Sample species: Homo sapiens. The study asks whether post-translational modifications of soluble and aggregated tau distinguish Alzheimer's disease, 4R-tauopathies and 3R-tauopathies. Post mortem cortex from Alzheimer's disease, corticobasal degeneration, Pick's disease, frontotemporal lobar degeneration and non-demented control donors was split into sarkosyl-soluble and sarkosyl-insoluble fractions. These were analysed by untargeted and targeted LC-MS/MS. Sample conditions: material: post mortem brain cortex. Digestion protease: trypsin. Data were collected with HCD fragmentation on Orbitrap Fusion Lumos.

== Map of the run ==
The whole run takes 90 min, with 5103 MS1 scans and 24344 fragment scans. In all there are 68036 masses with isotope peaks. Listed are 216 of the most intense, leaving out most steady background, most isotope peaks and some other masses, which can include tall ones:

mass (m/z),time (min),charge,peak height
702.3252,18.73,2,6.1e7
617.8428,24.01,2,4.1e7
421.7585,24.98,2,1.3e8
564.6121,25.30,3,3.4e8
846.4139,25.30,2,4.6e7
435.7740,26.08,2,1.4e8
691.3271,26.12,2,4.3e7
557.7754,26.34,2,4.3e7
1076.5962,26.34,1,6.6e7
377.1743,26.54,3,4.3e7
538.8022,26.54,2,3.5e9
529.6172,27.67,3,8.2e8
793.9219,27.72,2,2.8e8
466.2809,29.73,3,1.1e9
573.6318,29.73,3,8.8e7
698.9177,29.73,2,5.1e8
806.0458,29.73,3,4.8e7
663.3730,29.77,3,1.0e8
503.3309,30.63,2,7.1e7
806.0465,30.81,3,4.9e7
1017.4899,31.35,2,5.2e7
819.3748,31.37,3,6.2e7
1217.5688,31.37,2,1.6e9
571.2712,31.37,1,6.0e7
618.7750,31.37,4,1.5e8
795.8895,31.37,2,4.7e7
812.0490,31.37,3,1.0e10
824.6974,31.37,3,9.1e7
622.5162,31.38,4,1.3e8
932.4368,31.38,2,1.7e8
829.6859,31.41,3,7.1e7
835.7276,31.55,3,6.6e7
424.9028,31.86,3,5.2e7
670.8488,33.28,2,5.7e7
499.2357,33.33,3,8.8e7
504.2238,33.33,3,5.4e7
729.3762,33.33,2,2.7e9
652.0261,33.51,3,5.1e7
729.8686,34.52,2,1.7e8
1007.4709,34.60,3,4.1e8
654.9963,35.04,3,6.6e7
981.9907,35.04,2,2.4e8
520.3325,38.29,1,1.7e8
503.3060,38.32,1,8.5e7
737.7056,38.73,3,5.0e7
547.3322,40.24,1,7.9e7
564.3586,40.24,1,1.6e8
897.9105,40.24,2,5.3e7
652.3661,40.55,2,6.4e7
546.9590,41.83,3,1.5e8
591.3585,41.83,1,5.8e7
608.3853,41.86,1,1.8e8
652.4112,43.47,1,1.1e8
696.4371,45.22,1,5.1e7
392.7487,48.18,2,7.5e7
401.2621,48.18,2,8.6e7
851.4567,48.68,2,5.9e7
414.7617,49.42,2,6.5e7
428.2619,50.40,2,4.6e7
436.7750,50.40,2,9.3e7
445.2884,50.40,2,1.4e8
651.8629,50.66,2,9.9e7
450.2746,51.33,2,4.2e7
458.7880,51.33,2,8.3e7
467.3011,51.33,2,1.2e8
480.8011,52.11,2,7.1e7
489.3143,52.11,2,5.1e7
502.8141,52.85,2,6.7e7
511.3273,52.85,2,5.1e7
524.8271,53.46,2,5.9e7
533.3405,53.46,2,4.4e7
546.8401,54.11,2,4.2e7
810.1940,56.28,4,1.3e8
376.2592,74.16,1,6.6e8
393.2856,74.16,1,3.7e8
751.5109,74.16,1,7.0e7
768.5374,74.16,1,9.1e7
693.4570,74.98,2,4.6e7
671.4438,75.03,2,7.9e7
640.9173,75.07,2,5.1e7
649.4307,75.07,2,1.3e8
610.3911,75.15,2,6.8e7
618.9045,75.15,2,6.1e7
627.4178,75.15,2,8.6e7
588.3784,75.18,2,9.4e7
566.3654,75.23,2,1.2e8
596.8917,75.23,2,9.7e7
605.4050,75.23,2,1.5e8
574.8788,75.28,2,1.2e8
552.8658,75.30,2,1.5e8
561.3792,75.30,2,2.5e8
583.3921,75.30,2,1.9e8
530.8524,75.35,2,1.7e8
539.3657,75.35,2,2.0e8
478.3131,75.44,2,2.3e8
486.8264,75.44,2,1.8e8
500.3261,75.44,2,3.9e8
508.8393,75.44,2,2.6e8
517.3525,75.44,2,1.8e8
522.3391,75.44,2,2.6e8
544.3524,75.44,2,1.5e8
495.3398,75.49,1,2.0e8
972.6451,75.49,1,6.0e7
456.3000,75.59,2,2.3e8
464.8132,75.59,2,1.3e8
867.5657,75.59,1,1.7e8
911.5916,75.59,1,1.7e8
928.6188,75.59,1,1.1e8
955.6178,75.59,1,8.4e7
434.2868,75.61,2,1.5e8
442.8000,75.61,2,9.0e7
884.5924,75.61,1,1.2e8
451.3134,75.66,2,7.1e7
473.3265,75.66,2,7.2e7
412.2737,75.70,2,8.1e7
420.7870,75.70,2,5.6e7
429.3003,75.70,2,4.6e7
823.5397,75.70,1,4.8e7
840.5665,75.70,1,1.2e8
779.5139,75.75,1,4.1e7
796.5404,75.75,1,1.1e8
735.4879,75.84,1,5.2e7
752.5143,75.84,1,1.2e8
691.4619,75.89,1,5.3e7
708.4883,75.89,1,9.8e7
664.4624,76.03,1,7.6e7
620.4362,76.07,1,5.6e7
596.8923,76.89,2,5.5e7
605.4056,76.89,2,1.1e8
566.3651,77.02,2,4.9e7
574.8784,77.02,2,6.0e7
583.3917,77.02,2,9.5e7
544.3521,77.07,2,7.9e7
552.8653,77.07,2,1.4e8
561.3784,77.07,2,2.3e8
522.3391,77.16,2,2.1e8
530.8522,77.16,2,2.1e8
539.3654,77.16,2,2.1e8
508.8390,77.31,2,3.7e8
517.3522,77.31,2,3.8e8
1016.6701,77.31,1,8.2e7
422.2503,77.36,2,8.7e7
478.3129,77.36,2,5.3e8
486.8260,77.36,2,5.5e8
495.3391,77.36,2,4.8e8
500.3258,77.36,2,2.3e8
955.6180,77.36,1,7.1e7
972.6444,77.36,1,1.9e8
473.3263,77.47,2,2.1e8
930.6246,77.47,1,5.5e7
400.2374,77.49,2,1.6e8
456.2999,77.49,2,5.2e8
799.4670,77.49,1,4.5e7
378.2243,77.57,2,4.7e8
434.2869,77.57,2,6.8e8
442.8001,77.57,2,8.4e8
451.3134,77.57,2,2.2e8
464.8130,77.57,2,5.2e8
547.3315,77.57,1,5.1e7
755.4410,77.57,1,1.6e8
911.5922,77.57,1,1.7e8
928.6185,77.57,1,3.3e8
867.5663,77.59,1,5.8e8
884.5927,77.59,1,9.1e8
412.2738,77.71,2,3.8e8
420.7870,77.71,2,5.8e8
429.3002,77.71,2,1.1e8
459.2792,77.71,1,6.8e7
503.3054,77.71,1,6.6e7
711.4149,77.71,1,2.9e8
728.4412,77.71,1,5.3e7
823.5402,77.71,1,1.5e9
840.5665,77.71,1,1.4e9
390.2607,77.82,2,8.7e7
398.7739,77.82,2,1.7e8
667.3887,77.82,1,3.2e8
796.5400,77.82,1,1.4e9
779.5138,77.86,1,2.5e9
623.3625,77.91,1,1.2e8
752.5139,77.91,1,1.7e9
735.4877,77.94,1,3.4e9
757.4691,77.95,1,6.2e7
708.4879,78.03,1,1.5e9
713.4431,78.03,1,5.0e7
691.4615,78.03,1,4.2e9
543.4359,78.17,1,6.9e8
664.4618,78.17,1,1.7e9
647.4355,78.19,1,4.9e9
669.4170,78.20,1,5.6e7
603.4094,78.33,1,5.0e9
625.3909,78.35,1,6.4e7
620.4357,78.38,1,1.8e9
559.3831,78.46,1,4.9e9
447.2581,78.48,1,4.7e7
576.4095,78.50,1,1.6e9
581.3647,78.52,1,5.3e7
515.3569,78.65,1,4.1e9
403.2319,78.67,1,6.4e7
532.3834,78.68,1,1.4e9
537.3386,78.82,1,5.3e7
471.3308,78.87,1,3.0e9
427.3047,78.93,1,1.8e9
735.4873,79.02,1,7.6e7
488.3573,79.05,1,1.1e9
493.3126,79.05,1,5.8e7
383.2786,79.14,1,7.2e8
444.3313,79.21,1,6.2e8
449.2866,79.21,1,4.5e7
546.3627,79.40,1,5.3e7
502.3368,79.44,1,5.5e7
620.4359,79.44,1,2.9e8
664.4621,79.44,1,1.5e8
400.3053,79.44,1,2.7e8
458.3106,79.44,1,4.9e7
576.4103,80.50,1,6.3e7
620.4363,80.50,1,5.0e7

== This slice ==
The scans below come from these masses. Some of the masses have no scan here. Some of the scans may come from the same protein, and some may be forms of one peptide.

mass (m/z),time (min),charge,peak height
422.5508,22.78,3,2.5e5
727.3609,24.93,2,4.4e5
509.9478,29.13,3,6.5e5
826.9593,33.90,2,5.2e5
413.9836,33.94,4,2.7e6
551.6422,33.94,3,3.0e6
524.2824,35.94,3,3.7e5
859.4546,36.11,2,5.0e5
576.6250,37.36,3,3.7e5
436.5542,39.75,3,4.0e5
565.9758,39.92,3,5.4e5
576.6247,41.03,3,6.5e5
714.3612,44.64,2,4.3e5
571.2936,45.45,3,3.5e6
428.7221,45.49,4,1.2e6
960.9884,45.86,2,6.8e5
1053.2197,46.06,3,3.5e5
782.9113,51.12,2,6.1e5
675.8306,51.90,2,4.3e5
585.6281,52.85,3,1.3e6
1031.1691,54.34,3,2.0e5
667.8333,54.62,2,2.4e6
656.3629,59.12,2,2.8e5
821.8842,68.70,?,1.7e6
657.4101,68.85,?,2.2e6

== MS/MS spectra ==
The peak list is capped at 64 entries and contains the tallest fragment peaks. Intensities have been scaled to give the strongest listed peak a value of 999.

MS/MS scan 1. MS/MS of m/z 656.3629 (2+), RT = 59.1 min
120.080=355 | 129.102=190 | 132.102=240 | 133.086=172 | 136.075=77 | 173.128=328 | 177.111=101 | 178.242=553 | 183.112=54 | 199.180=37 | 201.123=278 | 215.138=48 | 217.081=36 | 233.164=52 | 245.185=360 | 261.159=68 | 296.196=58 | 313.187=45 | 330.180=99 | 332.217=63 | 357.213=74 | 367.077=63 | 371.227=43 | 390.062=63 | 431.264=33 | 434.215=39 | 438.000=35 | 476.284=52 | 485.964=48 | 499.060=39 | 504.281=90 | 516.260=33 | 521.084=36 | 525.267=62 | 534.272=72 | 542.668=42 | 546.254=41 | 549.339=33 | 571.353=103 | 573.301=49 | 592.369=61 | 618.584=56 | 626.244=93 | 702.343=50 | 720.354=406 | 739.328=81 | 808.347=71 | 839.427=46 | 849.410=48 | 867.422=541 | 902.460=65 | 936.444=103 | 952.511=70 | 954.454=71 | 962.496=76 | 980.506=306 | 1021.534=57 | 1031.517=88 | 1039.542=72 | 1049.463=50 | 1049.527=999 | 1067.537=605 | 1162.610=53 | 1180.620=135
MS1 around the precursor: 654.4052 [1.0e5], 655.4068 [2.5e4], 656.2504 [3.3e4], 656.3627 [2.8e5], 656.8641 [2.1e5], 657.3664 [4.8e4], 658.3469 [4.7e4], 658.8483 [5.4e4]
Fragment matches: y_1 132.102, y_2 245.185, y_3 332.217, y_5 592.369, b_3 357.213, b_4 504.281, b_6 720.354, b_7 867.422, b_7^2+ 434.215, b_8 980.506, b_9 1067.537, b_9^2+ 534.272, b_10 1180.620, b_5-H2O 573.301, b_6-H2O 702.343, b_7-H2O 849.410, b_8-H2O 962.496, b_9-H2O 1049.527, b_9-H2O^2+ 525.267, b_10-H2O 1162.610, a_4 476.284, a_7 839.427, a_8 952.511, a_9 1039.542, int LS-CO 173.128, int LS-H2O 183.112, int LS 201.123, int SE 217.081, int FL-CO 233.164, int FL 261.159, imm(F) 120.080
Match: KIDFSEFLSLL
Match probability: 0.99

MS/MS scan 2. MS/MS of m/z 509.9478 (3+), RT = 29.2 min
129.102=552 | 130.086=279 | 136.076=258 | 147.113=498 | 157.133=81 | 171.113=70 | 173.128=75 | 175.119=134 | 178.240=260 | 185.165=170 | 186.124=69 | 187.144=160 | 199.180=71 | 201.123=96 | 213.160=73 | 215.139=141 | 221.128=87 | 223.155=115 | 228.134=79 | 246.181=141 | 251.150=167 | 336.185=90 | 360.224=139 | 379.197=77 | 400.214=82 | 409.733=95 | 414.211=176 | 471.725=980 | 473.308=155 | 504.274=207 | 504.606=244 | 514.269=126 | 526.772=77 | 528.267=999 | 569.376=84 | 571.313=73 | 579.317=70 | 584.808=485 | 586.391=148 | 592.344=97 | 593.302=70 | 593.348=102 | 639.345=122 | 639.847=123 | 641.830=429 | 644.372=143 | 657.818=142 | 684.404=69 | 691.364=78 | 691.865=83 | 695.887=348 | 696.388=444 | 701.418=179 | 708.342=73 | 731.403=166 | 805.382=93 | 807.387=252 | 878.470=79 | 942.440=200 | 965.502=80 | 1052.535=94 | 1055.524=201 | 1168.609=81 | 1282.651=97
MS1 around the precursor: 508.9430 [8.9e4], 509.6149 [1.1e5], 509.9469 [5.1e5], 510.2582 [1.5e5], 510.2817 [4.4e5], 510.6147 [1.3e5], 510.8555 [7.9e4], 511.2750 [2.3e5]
Fragment matches: y_1 147.113, y_2 246.181, y_3 360.224, y_4 473.308, y_5 586.391, y_6 701.418, y_10^2+ 639.345, y_11^2+ 695.887, b_2 251.150, b_6^2+ 414.211, b_7 942.440, b_7^2+ 471.725, b_8 1055.524, b_8^2+ 528.267, b_9 1168.609, b_9^2+ 584.808, b_10 1282.651, b_10^2+ 641.830, b_11^2+ 691.364, y_1-H2O 129.102, y_1-NH3 130.086, a_2 223.155, p-NH3^3+ 504.274, int LN 228.134, imm(Y) 136.076, p-NH3^3+ iso1 504.606, y_10^2+ iso1 639.847, b_11^2+ iso1 691.865, y_11^2+ iso1 696.388
Match: HLREYQDLLNVK
Match probability: 0.99

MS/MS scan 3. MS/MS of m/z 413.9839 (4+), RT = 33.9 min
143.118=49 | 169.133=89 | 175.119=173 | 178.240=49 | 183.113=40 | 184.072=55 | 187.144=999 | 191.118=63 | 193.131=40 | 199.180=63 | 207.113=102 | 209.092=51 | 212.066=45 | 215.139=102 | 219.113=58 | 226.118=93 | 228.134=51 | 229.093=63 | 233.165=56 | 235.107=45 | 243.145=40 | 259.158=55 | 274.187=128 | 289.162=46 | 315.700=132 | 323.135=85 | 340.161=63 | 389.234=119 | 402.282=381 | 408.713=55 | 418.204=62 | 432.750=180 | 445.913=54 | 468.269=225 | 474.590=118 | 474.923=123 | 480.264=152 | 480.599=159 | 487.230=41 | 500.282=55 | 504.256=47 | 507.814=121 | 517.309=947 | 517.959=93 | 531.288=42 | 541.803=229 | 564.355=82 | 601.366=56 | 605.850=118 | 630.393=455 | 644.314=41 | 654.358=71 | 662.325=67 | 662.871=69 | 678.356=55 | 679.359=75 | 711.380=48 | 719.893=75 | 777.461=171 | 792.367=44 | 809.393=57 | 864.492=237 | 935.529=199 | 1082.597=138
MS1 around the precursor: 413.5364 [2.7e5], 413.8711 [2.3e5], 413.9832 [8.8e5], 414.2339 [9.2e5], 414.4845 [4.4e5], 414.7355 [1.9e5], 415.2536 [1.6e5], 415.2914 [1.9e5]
Fragment matches: y_1 175.119, y_2 274.187, y_3 402.282, y_4 517.309, y_4^2+ 259.158, y_5 630.393, y_5^2+ 315.700, y_6 777.461, y_6^2+ 389.234, y_7 864.492, y_7^2+ 432.750, y_8 935.529, y_8^2+ 468.269, y_9 1082.597, y_9^2+ 541.803, y_10^2+ 605.850, y_11^2+ 662.871, y_12^2+ 719.893, y_12^3+ 480.264, y_13^3+ 517.959, b_2 215.139, y_3-NH3^2+ 193.131, y_4-NH3 500.282, y_11-NH3^2+ 654.358, y_12-NH3^2+ 711.380, a_2 187.144, int FA-CO 191.118, int SF-CO 207.113, int FA 219.113, int LN 228.134, int NN 229.093, int SF 235.107, int NK 243.145, int NNKF 504.256, y_12^3+ iso1 480.599
Match: TLNNKFASFIDKVR
Match probability: 0.99

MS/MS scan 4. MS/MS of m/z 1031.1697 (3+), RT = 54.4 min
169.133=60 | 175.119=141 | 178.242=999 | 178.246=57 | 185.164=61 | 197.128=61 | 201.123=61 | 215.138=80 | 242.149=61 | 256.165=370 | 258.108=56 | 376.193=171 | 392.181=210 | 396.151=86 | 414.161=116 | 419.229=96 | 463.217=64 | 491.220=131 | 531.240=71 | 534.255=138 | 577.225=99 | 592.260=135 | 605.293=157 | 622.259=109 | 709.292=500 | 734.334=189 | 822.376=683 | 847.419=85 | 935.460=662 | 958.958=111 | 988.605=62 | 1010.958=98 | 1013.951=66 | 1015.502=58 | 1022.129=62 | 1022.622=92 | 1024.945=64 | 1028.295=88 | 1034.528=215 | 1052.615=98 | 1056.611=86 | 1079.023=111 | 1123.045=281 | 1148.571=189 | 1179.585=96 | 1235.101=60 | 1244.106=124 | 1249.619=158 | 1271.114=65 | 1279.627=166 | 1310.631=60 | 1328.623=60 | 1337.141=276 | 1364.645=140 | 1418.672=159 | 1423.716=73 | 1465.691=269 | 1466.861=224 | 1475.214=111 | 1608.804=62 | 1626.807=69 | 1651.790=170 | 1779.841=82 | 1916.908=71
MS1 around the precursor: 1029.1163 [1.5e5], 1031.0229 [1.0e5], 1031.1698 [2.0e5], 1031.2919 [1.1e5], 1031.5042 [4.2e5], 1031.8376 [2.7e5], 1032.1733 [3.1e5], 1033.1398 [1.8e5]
Fragment matches: y_1 175.119, y_3 376.193, y_4 491.220, y_5 622.259, y_6 709.292, y_7 822.376, y_8 935.460, y_9 1034.528, y_10 1148.571, y_11 1249.619, y_12 1364.645, y_13 1465.691, y_15 1651.790, y_16 1779.841, y_17 1916.908, y_17^2+ 958.958, y_18^2+ 1015.502, y_20^2+ 1123.045, y_21^2+ 1179.585, y_22^2+ 1244.106, y_23^2+ 1279.627, y_24^2+ 1337.141, y_25^2+ 1418.672, y_26^2+ 1475.214, b_2 256.165, b_3 419.229, b_4 534.255, b_5 605.293, b_6 734.334, b_7 847.419, b_14 1626.807, b_19^2+ 1079.023, y_22-H2O^2+ 1235.101, y_23-NH3^2+ 1271.114, y_24-NH3^2+ 1328.623, b_14-H2O 1608.804, int IS 201.123, int QI 242.149, int LYD 392.181, int LYDA 463.217
Match: [Carbamyl]-VLYDAEISQIHQSVTDTNVILSMDNSR
Match probability: 0.80

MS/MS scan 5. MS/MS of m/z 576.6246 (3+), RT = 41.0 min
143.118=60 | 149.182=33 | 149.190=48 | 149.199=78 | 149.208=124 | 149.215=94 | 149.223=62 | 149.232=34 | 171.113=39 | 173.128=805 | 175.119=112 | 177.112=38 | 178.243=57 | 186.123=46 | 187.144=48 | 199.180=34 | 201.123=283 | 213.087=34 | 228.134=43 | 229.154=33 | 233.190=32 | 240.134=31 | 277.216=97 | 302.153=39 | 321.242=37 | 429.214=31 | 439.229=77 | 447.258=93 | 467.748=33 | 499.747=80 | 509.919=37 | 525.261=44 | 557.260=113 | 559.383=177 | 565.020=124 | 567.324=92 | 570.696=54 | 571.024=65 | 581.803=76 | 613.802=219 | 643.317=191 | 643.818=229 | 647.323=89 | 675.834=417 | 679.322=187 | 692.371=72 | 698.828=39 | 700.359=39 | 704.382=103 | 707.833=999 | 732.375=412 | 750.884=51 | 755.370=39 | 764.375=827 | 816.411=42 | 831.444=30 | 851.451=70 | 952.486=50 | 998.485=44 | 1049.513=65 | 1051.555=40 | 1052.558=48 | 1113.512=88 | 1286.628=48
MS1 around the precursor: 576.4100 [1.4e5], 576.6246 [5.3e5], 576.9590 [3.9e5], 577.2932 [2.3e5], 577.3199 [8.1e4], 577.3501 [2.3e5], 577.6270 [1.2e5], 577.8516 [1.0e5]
Fragment matches: y_1 175.119, y_3 439.229, y_4 567.324, y_5 704.382, y_6 851.451, y_7 998.485, y_7^2+ 499.747, y_8 1113.512, y_8^2+ 557.260, y_9^2+ 613.802, y_10^2+ 679.322, y_11^2+ 707.833, y_12^2+ 764.375, y_12^3+ 509.919, b_2 201.123, y_7-CH4SO^2+ 467.748, y_8-CH4SO 1049.513, y_8-CH4SO^2+ 525.261, y_9-CH4SO^2+ 581.803, y_10-CH4SO^2+ 647.323, y_11-CH4SO^2+ 675.834, y_11-H2O^2+ 698.828, y_12-CH4SO^2+ 732.375, y_12-H2O^2+ 755.370, a_2 173.128, int IG-CO 143.118, int IG 171.113, int IGM 302.153
Match: SIIGMIDM[Oxidation]FHKYTR
Match probability: 0.99

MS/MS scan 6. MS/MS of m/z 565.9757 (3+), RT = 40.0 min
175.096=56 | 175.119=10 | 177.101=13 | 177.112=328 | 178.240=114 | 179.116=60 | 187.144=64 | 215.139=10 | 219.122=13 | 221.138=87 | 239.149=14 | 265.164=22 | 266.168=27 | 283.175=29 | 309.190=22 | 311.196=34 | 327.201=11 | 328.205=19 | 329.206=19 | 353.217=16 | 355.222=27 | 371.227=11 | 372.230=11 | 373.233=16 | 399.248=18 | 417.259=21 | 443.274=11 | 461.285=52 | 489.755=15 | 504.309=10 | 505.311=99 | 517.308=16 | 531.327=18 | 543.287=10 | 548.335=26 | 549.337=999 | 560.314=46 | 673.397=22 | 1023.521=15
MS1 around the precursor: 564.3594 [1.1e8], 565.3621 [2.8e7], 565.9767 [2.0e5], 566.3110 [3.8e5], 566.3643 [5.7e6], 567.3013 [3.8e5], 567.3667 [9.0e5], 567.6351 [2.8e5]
Fragment matches: y_1 175.119, y_4 560.314, y_5 673.397, b_2 215.139, b_9 1023.521, y_4-NH3 543.287, a_2 187.144
Match: TLNNKFASFIDK[Carbamyl]VR
Match probability: 0.40

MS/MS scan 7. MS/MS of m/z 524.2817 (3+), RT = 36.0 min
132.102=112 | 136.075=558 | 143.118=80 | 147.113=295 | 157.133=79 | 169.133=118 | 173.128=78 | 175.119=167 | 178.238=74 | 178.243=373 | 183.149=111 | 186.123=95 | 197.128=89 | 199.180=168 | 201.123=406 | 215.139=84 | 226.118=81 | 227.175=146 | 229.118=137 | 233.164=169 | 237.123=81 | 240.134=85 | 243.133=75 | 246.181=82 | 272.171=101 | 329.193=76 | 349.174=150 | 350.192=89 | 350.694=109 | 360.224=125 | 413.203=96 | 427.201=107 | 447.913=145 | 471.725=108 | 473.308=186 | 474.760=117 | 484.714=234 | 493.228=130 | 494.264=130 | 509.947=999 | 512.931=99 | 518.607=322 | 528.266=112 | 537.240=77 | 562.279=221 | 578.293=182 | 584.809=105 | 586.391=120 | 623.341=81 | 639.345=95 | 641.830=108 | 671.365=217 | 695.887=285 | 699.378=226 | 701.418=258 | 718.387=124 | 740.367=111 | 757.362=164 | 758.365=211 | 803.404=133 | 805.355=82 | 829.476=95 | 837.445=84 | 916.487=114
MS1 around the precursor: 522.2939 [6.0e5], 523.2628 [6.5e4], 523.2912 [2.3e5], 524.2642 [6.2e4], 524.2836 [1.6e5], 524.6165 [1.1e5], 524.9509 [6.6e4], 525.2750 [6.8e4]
Compared with scan 2, the neutral mass is about 43.00 Da heavier. Recurring here: scan 2's y_1, y_2, y_3, y_4, y_5, y_6, y_10^2+ and y_11^2+. Shifted by that mass, divided by the ion's charge: that scan's b_7^2+ to 493.228.
Fragment matches: y_1 147.113, y_2 246.181, y_3 360.224, y_4 473.308, y_5 586.391, y_6 701.418, y_7 829.476, y_10^2+ 639.345, y_11^2+ 695.887, b_7^2+ 493.228, b_6-NH3^2+ 427.201, b_7-NH3^2+ 484.714, p-NH3^3+ 518.607, imm(Y) 136.075
Match: [Carbamyl]-HLREYQDLLNVK
Match probability: 0.85

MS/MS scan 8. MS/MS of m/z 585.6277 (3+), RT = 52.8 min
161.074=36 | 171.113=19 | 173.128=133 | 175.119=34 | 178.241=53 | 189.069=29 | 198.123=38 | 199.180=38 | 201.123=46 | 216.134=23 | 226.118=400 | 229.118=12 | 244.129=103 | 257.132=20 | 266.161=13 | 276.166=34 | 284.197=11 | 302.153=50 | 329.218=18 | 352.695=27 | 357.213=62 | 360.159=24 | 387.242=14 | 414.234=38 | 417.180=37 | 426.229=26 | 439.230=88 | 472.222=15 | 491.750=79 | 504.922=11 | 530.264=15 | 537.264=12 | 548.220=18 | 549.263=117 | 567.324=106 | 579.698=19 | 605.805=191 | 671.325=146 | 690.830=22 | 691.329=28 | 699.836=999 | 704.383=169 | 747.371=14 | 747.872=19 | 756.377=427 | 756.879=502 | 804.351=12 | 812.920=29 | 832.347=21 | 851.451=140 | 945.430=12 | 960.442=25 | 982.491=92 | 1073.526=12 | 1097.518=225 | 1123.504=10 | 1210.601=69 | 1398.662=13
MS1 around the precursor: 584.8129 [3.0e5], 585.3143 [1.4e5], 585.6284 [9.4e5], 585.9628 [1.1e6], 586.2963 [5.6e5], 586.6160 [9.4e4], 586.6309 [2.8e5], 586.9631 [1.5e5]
Against scan 5, the neutral mass is about 27.01 Da heavier. Shared peaks include scan 5's y_1, y_3, y_4, y_5 and y_6.
Fragment matches: y_1 175.119, y_2 276.166, y_3 439.230, y_4 567.324, y_5 704.383, y_5^2+ 352.695, y_6 851.451, y_6^2+ 426.229, y_7 982.491, y_7^2+ 491.750, y_8 1097.518, y_8^2+ 549.263, y_9 1210.601, y_9^2+ 605.805, y_10^2+ 671.325, y_11 1398.662, y_11^2+ 699.836, y_12^2+ 756.377, y_13^2+ 812.920, b_2 244.129, b_3 357.213, b_4 414.234, y_11-H2O^2+ 690.830, y_11-NH3^2+ 691.329, y_12-H2O^2+ 747.371, y_12-NH3^2+ 747.872, b_2-H2O 226.118, a_2 216.134, a_3 329.218, int GM-CO 161.074, int IG 171.113, int GM 189.069, int ID-CO 201.123, int ID 229.118, int HK 266.161, int IIG 284.197, int IGM 302.153, int MID 360.159, int GMID 417.180, y_12^2+ iso1 756.879
Match: [Carbamyl]-SIIGMIDMFHKYTR
Match probability: 0.90

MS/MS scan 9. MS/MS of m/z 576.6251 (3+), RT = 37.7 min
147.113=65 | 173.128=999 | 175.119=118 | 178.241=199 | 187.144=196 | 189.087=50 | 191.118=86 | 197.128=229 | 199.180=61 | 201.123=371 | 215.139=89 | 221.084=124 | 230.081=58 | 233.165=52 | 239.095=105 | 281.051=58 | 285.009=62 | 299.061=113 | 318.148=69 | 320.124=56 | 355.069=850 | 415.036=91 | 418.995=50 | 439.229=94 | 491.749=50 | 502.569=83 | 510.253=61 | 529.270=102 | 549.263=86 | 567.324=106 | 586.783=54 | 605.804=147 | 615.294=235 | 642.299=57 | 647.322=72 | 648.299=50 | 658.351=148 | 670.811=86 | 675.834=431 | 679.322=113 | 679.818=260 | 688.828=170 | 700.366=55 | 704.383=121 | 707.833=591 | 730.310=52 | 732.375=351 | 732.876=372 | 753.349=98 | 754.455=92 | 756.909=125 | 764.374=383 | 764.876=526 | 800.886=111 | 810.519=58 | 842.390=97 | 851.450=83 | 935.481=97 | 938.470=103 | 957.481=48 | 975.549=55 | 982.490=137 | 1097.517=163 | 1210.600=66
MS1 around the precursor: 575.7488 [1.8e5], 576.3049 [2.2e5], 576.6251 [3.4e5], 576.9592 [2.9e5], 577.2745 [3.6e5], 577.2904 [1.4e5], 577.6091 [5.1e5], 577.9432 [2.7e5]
The same precursor as scan 5, but 3 min earlier. A modification may sit on another residue here, which would move the fragments between the two sites. The peaks in common include scan 5's y_1, y_3, y_4, y_5, y_6, y_10^2+, y_11^2+ and y_12^2+.
Fragment matches: y_1 175.119, y_3 439.229, y_4 567.324, y_5 704.383, y_6 851.450, y_7 982.490, y_7^2+ 491.749, y_8 1097.517, y_8^2+ 549.263, y_9 1210.600, y_9^2+ 605.804, y_10^2+ 679.322, y_11^2+ 707.833, y_12^2+ 764.374, b_2 201.123, y_10-CH4SO^2+ 647.322, y_10-NH3^2+ 670.811, y_11-CH4SO^2+ 675.834, y_12-CH4SO^2+ 732.375, a_2 173.128, int IGM[Oxidation] 318.148, y_12-CH4SO^2+ iso1 732.876, y_12^2+ iso1 764.876
Match: SIIGM[Oxidation]IDMFHKYTR
Match probability: 0.99

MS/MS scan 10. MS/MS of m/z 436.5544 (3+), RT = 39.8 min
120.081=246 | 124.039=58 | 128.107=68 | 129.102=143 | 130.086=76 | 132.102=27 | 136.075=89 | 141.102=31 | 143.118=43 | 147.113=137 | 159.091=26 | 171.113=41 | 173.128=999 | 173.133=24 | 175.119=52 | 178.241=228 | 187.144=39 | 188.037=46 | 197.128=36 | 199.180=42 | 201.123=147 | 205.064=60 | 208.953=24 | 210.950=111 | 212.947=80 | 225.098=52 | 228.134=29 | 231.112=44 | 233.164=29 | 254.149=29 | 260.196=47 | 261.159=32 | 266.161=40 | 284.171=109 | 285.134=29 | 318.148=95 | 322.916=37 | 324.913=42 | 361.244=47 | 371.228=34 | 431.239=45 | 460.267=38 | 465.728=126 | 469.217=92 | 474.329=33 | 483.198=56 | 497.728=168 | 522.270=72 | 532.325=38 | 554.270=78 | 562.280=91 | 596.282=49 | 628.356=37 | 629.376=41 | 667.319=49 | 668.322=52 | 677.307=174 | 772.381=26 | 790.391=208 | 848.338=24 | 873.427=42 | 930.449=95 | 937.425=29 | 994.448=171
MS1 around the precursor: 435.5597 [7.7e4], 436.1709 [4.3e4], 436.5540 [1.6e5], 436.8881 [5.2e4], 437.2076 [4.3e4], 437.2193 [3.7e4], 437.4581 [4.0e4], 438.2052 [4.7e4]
Against scan 5, this peptide measures about 420.21 Da lighter. Shared peaks include scan 5's b_2. Shifted by that mass, divided by the ion's charge: scan 5's y_4 to 147.113 (y_1 here), y_5 to 284.171 (y_2 here), y_6 to 431.239 (y_3 here), y_10^2+ to 469.217 (y_7^2+ here), y_11^2+ to 497.728 (y_8^2+ here).
Fragment matches: y_1 147.113, y_2 284.171, y_3 431.239, y_4 562.280, y_5 677.307, y_6 790.391, y_7 937.425, y_7^2+ 469.217, y_8 994.448, y_8^2+ 497.728, y_9^2+ 554.270, b_2 201.123, b_4 371.228, y_1-H2O 129.102, y_1-NH3 130.086, y_2-H2O 266.161, y_6-H2O 772.381, y_7-CH4SO 873.427, y_8-CH4SO 930.449, y_8-CH4SO^2+ 465.728, y_9-CH4SO^2+ 522.270, a_2 173.128, int IG-CO 143.118, int IG 171.113, int GM[Oxidation] 205.064, int FH 285.134, int IGM[Oxidation] 318.148, imm(F) 120.081
Match: SIIGM[Oxidation]IDMFHK
Match probability: 0.99

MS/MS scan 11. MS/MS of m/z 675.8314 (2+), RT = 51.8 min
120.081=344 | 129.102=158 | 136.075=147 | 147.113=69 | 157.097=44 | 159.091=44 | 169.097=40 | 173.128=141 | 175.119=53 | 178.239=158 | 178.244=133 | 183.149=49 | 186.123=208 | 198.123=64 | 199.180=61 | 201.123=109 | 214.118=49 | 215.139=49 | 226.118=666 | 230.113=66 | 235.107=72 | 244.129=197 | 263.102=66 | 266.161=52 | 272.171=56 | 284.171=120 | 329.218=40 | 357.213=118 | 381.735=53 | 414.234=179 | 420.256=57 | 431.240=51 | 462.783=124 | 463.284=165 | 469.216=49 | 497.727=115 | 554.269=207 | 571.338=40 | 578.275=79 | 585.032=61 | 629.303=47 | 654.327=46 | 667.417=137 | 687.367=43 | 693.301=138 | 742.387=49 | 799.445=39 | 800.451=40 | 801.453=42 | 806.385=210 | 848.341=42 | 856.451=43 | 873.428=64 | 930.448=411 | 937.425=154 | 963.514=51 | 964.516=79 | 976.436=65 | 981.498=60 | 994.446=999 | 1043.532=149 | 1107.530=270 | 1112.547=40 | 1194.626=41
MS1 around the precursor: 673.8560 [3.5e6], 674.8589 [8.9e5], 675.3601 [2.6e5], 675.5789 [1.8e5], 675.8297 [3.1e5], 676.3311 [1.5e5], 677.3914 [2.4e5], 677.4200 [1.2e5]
Relative to scan 10, this peptide measures about 43.01 Da heavier. Recurring here: that scan's y_1, y_2, y_3, y_7, y_7^2+, y_8, y_8^2+ and y_9^2+. Moved by the same mass: scan 10's b_2 to 244.129, b_4 to 414.234.
Fragment matches: y_1 147.113, y_2 284.171, y_3 431.240, y_4 578.275, y_5 693.301, y_6 806.385, y_7 937.425, y_7^2+ 469.216, y_8 994.446, y_8^2+ 497.727, y_9 1107.530, y_9^2+ 554.269, b_2 244.129, b_3 357.213, b_4 414.234, y_1-H2O 129.102, y_2-H2O 266.161, y_5-CH4SO 629.303, y_6-CH4SO 742.387, y_7-CH4SO 873.428, y_8-CH4SO 930.448, y_8-H2O 976.436, y_9-CH4SO 1043.532, b_2-H2O 226.118, a_3 329.218, imm(F) 120.081
Match: [Carbamyl]-SIIGMIDM[Oxidation]FHK
Match probability: 0.90

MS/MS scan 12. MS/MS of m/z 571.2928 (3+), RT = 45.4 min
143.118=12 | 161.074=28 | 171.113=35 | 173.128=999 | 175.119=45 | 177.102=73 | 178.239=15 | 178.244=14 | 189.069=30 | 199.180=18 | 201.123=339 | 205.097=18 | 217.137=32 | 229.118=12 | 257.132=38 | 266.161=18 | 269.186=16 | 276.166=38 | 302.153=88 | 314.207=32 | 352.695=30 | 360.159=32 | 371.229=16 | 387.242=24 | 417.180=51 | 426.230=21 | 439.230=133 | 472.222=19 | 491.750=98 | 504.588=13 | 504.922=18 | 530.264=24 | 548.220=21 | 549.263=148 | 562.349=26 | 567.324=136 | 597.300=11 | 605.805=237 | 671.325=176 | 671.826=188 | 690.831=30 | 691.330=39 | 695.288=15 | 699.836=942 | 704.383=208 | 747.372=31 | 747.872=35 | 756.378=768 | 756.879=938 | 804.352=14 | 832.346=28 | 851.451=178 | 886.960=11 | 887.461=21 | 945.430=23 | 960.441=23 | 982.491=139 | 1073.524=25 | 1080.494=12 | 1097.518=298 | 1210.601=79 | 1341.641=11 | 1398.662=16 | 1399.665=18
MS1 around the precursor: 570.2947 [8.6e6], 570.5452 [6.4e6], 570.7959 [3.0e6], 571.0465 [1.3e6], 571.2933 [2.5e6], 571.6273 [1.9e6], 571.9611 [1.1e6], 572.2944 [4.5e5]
Against scan 5, this peptide measures about 16.00 Da lighter. Recurring here: that scan's b_2, y_1, y_3, y_4, y_5 and y_6. Moved by the same mass, divided by the ion's charge: scan 5's y_7 to 982.491, y_7^2+ to 491.750, y_8 to 1097.518, y_8^2+ to 549.263, y_9^2+ to 605.805.
Fragment matches: y_1 175.119, y_2 276.166, y_3 439.230, y_4 567.324, y_5 704.383, y_5^2+ 352.695, y_6 851.451, y_6^2+ 426.230, y_7 982.491, y_7^2+ 491.750, y_8 1097.518, y_8^2+ 549.263, y_9 1210.601, y_9^2+ 605.805, y_10 1341.641, y_10^2+ 671.325, y_11 1398.662, y_11^2+ 699.836, y_12^2+ 756.378, y_12^3+ 504.588, b_2 201.123, b_3 314.207, b_4 371.229, y_8-NH3 1080.494, y_11-H2O^2+ 690.831, y_12-H2O^2+ 747.372, a_2 173.128, int IG-CO 143.118, int GM-CO 161.074, int IG 171.113, int GM 189.069, int ID 229.118, int HK 266.161, int IGM 302.153, int MID 360.159, int GMID 417.180, y_12^3+ iso1 504.922, y_10^2+ iso1 671.826, y_11-H2O^2+ iso1 691.330, y_12-H2O^2+ iso1 747.872, y_12^2+ iso1 756.879, y_11 iso1 1399.665
Match: SIIGMIDMFHKYTR
Match probability: 0.99

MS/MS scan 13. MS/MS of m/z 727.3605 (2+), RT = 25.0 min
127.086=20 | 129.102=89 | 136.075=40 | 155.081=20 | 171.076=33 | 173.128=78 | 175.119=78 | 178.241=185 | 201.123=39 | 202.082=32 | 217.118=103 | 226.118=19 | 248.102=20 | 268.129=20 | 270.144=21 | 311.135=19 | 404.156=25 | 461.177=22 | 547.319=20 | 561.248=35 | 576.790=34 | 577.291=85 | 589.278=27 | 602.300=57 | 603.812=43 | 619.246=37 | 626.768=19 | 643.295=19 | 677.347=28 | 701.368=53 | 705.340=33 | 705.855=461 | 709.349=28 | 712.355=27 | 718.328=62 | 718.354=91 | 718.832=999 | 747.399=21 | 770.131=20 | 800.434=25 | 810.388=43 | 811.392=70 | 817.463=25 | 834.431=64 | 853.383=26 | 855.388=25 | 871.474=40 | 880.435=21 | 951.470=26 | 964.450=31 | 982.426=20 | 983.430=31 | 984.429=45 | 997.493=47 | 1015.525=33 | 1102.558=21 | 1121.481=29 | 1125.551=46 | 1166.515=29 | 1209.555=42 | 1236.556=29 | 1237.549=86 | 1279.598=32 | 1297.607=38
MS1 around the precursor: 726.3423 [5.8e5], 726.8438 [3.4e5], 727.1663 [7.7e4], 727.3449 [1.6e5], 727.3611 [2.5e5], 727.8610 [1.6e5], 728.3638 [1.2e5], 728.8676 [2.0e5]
Fragment matches: y_1 175.119, y_8 817.463, y_13^2+ 603.812, y_14^2+ 677.347, b_2 248.102, b_14 1279.598, y_6-NH3 602.300, y_7-NH3 701.368, y_8-NH3 800.434, y_9-NH3 871.474, y_11-NH3 1015.525, y_12-NH3 1102.558, b_4-H2O 404.156, b_5-H2O 461.177, b_7-H2O 619.246, p-H2O^2+ 718.354
Match: [Carbamyl]-GFSSGSAVVSGGSRR
Match probability: 0.40

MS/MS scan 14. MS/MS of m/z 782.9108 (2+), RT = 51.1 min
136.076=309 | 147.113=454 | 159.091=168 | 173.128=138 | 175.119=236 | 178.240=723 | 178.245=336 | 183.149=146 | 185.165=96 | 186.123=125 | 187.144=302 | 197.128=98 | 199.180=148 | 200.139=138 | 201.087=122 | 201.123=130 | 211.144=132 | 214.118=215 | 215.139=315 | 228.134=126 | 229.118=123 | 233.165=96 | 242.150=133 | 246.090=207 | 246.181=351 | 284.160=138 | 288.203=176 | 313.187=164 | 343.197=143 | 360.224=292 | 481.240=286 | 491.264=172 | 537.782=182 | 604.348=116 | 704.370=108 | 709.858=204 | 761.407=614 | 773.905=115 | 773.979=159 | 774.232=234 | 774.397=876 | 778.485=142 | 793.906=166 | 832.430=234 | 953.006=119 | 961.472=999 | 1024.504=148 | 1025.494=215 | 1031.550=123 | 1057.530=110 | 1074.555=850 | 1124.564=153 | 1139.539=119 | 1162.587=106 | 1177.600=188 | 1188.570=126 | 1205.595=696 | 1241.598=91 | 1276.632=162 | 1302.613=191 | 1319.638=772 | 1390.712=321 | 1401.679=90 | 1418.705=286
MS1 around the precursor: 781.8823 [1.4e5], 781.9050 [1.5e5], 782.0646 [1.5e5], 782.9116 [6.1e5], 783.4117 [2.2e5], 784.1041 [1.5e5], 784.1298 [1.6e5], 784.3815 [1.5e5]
Fragment matches: y_1 147.113, y_2 246.181, y_3 360.224, y_4 491.264, y_5 604.348, y_8 1024.504, y_9 1139.539, b_5 704.370, b_6 832.430, b_7 961.472, b_7^2+ 481.240, b_8 1074.555, b_8^2+ 537.782, b_9 1205.595, b_10 1319.638, b_11 1418.705, b_11^2+ 709.858, y_3-NH3 343.197, y_11-H2O 1390.712, b_8-NH3 1057.530, b_9-NH3 1188.570, b_10-NH3 1302.613, b_11-NH3 1401.679, a_9 1177.600, p-H2O^2+ 773.905, p-NH3^2+ 774.397, int NV-CO 186.123, int NV 214.118, int MN 246.090, imm(Y) 136.076
Match: [Carbamyl]-LLRDYQELMNVK
Match probability: 0.50

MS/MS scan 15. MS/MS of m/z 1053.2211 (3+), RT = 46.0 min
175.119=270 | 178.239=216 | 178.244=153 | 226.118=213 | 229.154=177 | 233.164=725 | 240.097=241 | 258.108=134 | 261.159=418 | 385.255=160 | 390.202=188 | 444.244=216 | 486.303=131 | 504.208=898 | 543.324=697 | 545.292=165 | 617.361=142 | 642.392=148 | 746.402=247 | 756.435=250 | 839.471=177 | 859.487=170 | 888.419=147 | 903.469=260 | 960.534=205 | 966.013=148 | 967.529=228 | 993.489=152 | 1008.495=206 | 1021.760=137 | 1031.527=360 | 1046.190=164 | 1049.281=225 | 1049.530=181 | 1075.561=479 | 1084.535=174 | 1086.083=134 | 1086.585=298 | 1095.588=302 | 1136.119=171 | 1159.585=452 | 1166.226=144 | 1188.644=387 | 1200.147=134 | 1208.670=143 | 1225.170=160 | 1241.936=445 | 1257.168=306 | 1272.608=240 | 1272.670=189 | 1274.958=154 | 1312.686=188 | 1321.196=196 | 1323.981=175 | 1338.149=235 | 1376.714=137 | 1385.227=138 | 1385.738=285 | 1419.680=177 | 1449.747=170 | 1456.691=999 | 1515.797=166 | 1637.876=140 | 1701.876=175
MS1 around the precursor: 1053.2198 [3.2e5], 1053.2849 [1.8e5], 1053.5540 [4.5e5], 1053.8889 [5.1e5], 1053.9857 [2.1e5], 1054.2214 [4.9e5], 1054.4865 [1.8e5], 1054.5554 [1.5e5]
Fragment matches: y_2 229.154, y_3 385.255, y_4 486.303, y_5 543.324, y_6 642.392, y_7 756.435, y_8 903.469, y_9 1031.527, y_10 1159.585, y_11 1272.670, y_18^2+ 1086.083, b_2 261.159, b_3 390.202, b_7 888.419, y_8-CH4SO 839.471, y_9-CH4SO 967.529, y_10-CH4SO 1095.588, y_11-CH4SO 1208.670, a_2 233.164, y_18^2+ iso1 1086.585
Match: FLEQQNQVLQTKWELLQQM[Oxidation]NVGTRPI
Match probability: 0.99

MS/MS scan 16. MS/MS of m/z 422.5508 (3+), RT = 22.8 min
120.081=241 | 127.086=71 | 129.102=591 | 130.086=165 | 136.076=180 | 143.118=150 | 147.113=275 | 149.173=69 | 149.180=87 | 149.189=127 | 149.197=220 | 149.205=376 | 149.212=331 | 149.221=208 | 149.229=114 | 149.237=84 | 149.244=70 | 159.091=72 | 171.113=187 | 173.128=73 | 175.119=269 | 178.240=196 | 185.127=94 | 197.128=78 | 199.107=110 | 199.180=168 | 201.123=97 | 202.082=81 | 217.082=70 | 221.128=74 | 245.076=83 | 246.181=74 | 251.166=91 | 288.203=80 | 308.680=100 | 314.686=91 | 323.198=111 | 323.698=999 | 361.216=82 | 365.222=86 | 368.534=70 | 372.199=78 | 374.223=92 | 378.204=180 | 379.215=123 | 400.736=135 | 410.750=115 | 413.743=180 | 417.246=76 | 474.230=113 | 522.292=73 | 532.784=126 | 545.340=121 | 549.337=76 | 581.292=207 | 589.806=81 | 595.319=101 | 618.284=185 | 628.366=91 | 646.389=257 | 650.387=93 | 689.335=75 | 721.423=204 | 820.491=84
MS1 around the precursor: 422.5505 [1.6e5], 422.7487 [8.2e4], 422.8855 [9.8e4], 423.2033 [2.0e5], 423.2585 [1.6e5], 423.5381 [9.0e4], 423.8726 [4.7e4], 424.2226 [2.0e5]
Fragment matches: y_1 147.113, y_2 246.181, y_3^2+ 197.128, y_4 522.292, y_5 650.387, y_6 721.423, y_6^2+ 361.216, y_7 820.491, y_7^2+ 410.750, y_9^2+ 532.784, y_10^2+ 589.806, b_2 202.082, y_1-H2O 129.102, y_1-NH3 130.086, y_10-NH3^2+ 581.292, imm(F) 120.081
Match: SNDEVAKEFVK
Match probability: 0.99

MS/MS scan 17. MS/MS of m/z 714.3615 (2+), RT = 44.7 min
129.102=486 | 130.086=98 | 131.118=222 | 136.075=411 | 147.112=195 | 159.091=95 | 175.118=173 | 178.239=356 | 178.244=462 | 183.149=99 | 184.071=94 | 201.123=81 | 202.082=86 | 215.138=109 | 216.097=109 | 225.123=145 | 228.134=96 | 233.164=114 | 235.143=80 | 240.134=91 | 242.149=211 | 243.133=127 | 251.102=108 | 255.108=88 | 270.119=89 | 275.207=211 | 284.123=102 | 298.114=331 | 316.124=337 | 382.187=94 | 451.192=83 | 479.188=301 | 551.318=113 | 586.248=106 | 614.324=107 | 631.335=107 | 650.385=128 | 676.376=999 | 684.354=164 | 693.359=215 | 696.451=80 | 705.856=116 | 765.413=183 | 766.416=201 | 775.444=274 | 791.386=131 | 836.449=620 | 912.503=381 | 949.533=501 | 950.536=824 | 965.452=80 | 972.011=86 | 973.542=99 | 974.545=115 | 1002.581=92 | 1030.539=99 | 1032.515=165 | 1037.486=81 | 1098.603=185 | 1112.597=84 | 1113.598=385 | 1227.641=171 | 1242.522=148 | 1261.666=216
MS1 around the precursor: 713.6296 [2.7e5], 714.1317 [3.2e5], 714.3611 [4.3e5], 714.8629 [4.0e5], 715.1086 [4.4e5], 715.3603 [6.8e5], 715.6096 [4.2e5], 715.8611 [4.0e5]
Fragment matches: y_1 147.112, y_2 275.207, y_4 551.318, y_5 650.385, y_6 765.413, y_7 836.449, y_8 949.533, y_9 1112.597, b_2 202.082, b_3 316.124, b_4 479.188, y_1-H2O 129.102, y_1-NH3 130.086, b_2-H2O 184.071, b_3-H2O 298.114, a_4 451.192, imm(Y) 136.075
Match: [Carbamyl]-GTNYLADVFEKK
Match probability: 0.80

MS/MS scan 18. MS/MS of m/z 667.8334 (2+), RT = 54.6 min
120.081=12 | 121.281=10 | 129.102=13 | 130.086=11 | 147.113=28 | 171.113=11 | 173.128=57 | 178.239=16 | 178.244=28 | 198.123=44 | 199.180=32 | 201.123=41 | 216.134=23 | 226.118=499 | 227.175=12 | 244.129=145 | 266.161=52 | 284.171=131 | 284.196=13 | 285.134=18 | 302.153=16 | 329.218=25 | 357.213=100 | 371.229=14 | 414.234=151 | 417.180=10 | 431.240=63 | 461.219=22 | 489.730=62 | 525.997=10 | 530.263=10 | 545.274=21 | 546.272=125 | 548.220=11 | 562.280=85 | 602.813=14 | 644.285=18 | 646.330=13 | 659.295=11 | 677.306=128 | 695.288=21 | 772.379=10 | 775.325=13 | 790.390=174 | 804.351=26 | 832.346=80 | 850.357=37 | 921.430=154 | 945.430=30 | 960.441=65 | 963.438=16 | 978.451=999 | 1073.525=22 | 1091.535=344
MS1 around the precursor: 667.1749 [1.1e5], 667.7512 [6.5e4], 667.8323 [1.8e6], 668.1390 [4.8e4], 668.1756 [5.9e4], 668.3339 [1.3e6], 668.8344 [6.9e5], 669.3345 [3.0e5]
Compared with scan 11, this peptide measures about 16.00 Da lighter. The peaks in common include that scan's b_2, b_3, b_4, y_1, y_2 and y_3. Shifted by that mass, divided by the ion's charge: scan 11's y_4 to 562.280, y_5 to 677.306, y_6 to 790.390, y_7 to 921.430, y_7^2+ to 461.219.
Fragment matches: y_1 147.113, y_2 284.171, y_3 431.240, y_4 562.280, y_5 677.306, y_6 790.390, y_7 921.430, y_7^2+ 461.219, y_8 978.451, y_8^2+ 489.730, y_9 1091.535, y_9^2+ 546.272, y_10^2+ 602.813, b_2 244.129, b_3 357.213, b_4 414.234, b_5 545.274, y_1-H2O 129.102, y_1-NH3 130.086, y_2-H2O 266.161, y_5-H2O 659.295, y_6-H2O 772.379, y_8-H2O 960.441, y_9-H2O 1073.525, b_2-H2O 226.118, a_2 216.134, a_3 329.218, int IG 171.113, int II-CO 199.180, int II 227.175, int IIG 284.196, int FH 285.134, int IGM 302.153, int GMID 417.180, imm(F) 120.081
Match: [Carbamyl]-SIIGMIDMFHK
Match probability: 0.90

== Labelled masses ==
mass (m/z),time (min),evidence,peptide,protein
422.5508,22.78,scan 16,SNDEVAKEFVK,UNC13A
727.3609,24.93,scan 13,[Carbamyl]-GFSSGSAVVSGGSRR (only a guess),"KRT2 (or a close relative), if the peptide is right"
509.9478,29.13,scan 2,HLREYQDLLNVK,VIM (or a close relative)
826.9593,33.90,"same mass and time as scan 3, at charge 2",TLNNKFASFIDKVR,KRT2 (or a close relative)
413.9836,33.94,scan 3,TLNNKFASFIDKVR,KRT2 (or a close relative)
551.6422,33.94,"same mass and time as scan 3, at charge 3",TLNNKFASFIDKVR,KRT2 (or a close relative)
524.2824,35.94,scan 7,[Carbamyl]-HLREYQDLLNVK,VIM (or a close relative)
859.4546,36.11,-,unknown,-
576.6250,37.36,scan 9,SIIGM[Oxidation]IDMFHKYTR,S100A7
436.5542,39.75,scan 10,SIIGM[Oxidation]IDMFHK,S100A7 (or a close relative)
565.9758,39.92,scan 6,TLNNKFASFIDK[Carbamyl]VR (only a guess),"KRT2 (or a close relative), if the peptide is right"
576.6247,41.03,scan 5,SIIGMIDM[Oxidation]FHKYTR,S100A7
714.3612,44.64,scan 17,[Carbamyl]-GTNYLADVFEKK (uncertain),"S100A7, if the peptide is right"
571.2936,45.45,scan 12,SIIGMIDMFHKYTR,S100A7
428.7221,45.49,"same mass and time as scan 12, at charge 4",SIIGMIDMFHKYTR,S100A7
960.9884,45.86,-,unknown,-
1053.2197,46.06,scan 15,FLEQQNQVLQTKWELLQQM[Oxidation]NVGTRPI,KRT2 (or a close relative)
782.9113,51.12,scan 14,[Carbamyl]-LLRDYQELMNVK (uncertain),"KRT2 (or a close relative), if the peptide is right"
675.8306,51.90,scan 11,[Carbamyl]-SIIGMIDM[Oxidation]FHK,S100A7 (or a close relative)
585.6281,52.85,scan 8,[Carbamyl]-SIIGMIDMFHKYTR,S100A7
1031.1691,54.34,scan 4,[Carbamyl]-VLYDAEISQIHQSVTDTNVILSMDNSR (uncertain),"KRT2 (or a close relative), if the peptide is right"
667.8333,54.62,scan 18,[Carbamyl]-SIIGMIDMFHK,S100A7 (or a close relative)
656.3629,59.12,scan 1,KIDFSEFLSLL,S100A7 (or a close relative)
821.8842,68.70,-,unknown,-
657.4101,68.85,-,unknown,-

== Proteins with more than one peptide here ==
- Scans 1, 5, 8, 9, 10, 11, 12 and 18: 3 peptides of Protein S100-A7 (S100A7, P31151). These scans cover residues 9-22 and 69-79 of its 101 residues. 2 of the peptides could also come from a close relative. Scan 17 may belong here too.
- Scans 3 and 15: 2 peptides of Keratin, type II cytoskeletal 2 epidermal (KRT2, P35908). These scans cover residues 184-223 of its 639 residues. 1 of the peptides could also come from a close relative. Scans 4, 6, 13 and 14 may belong here too.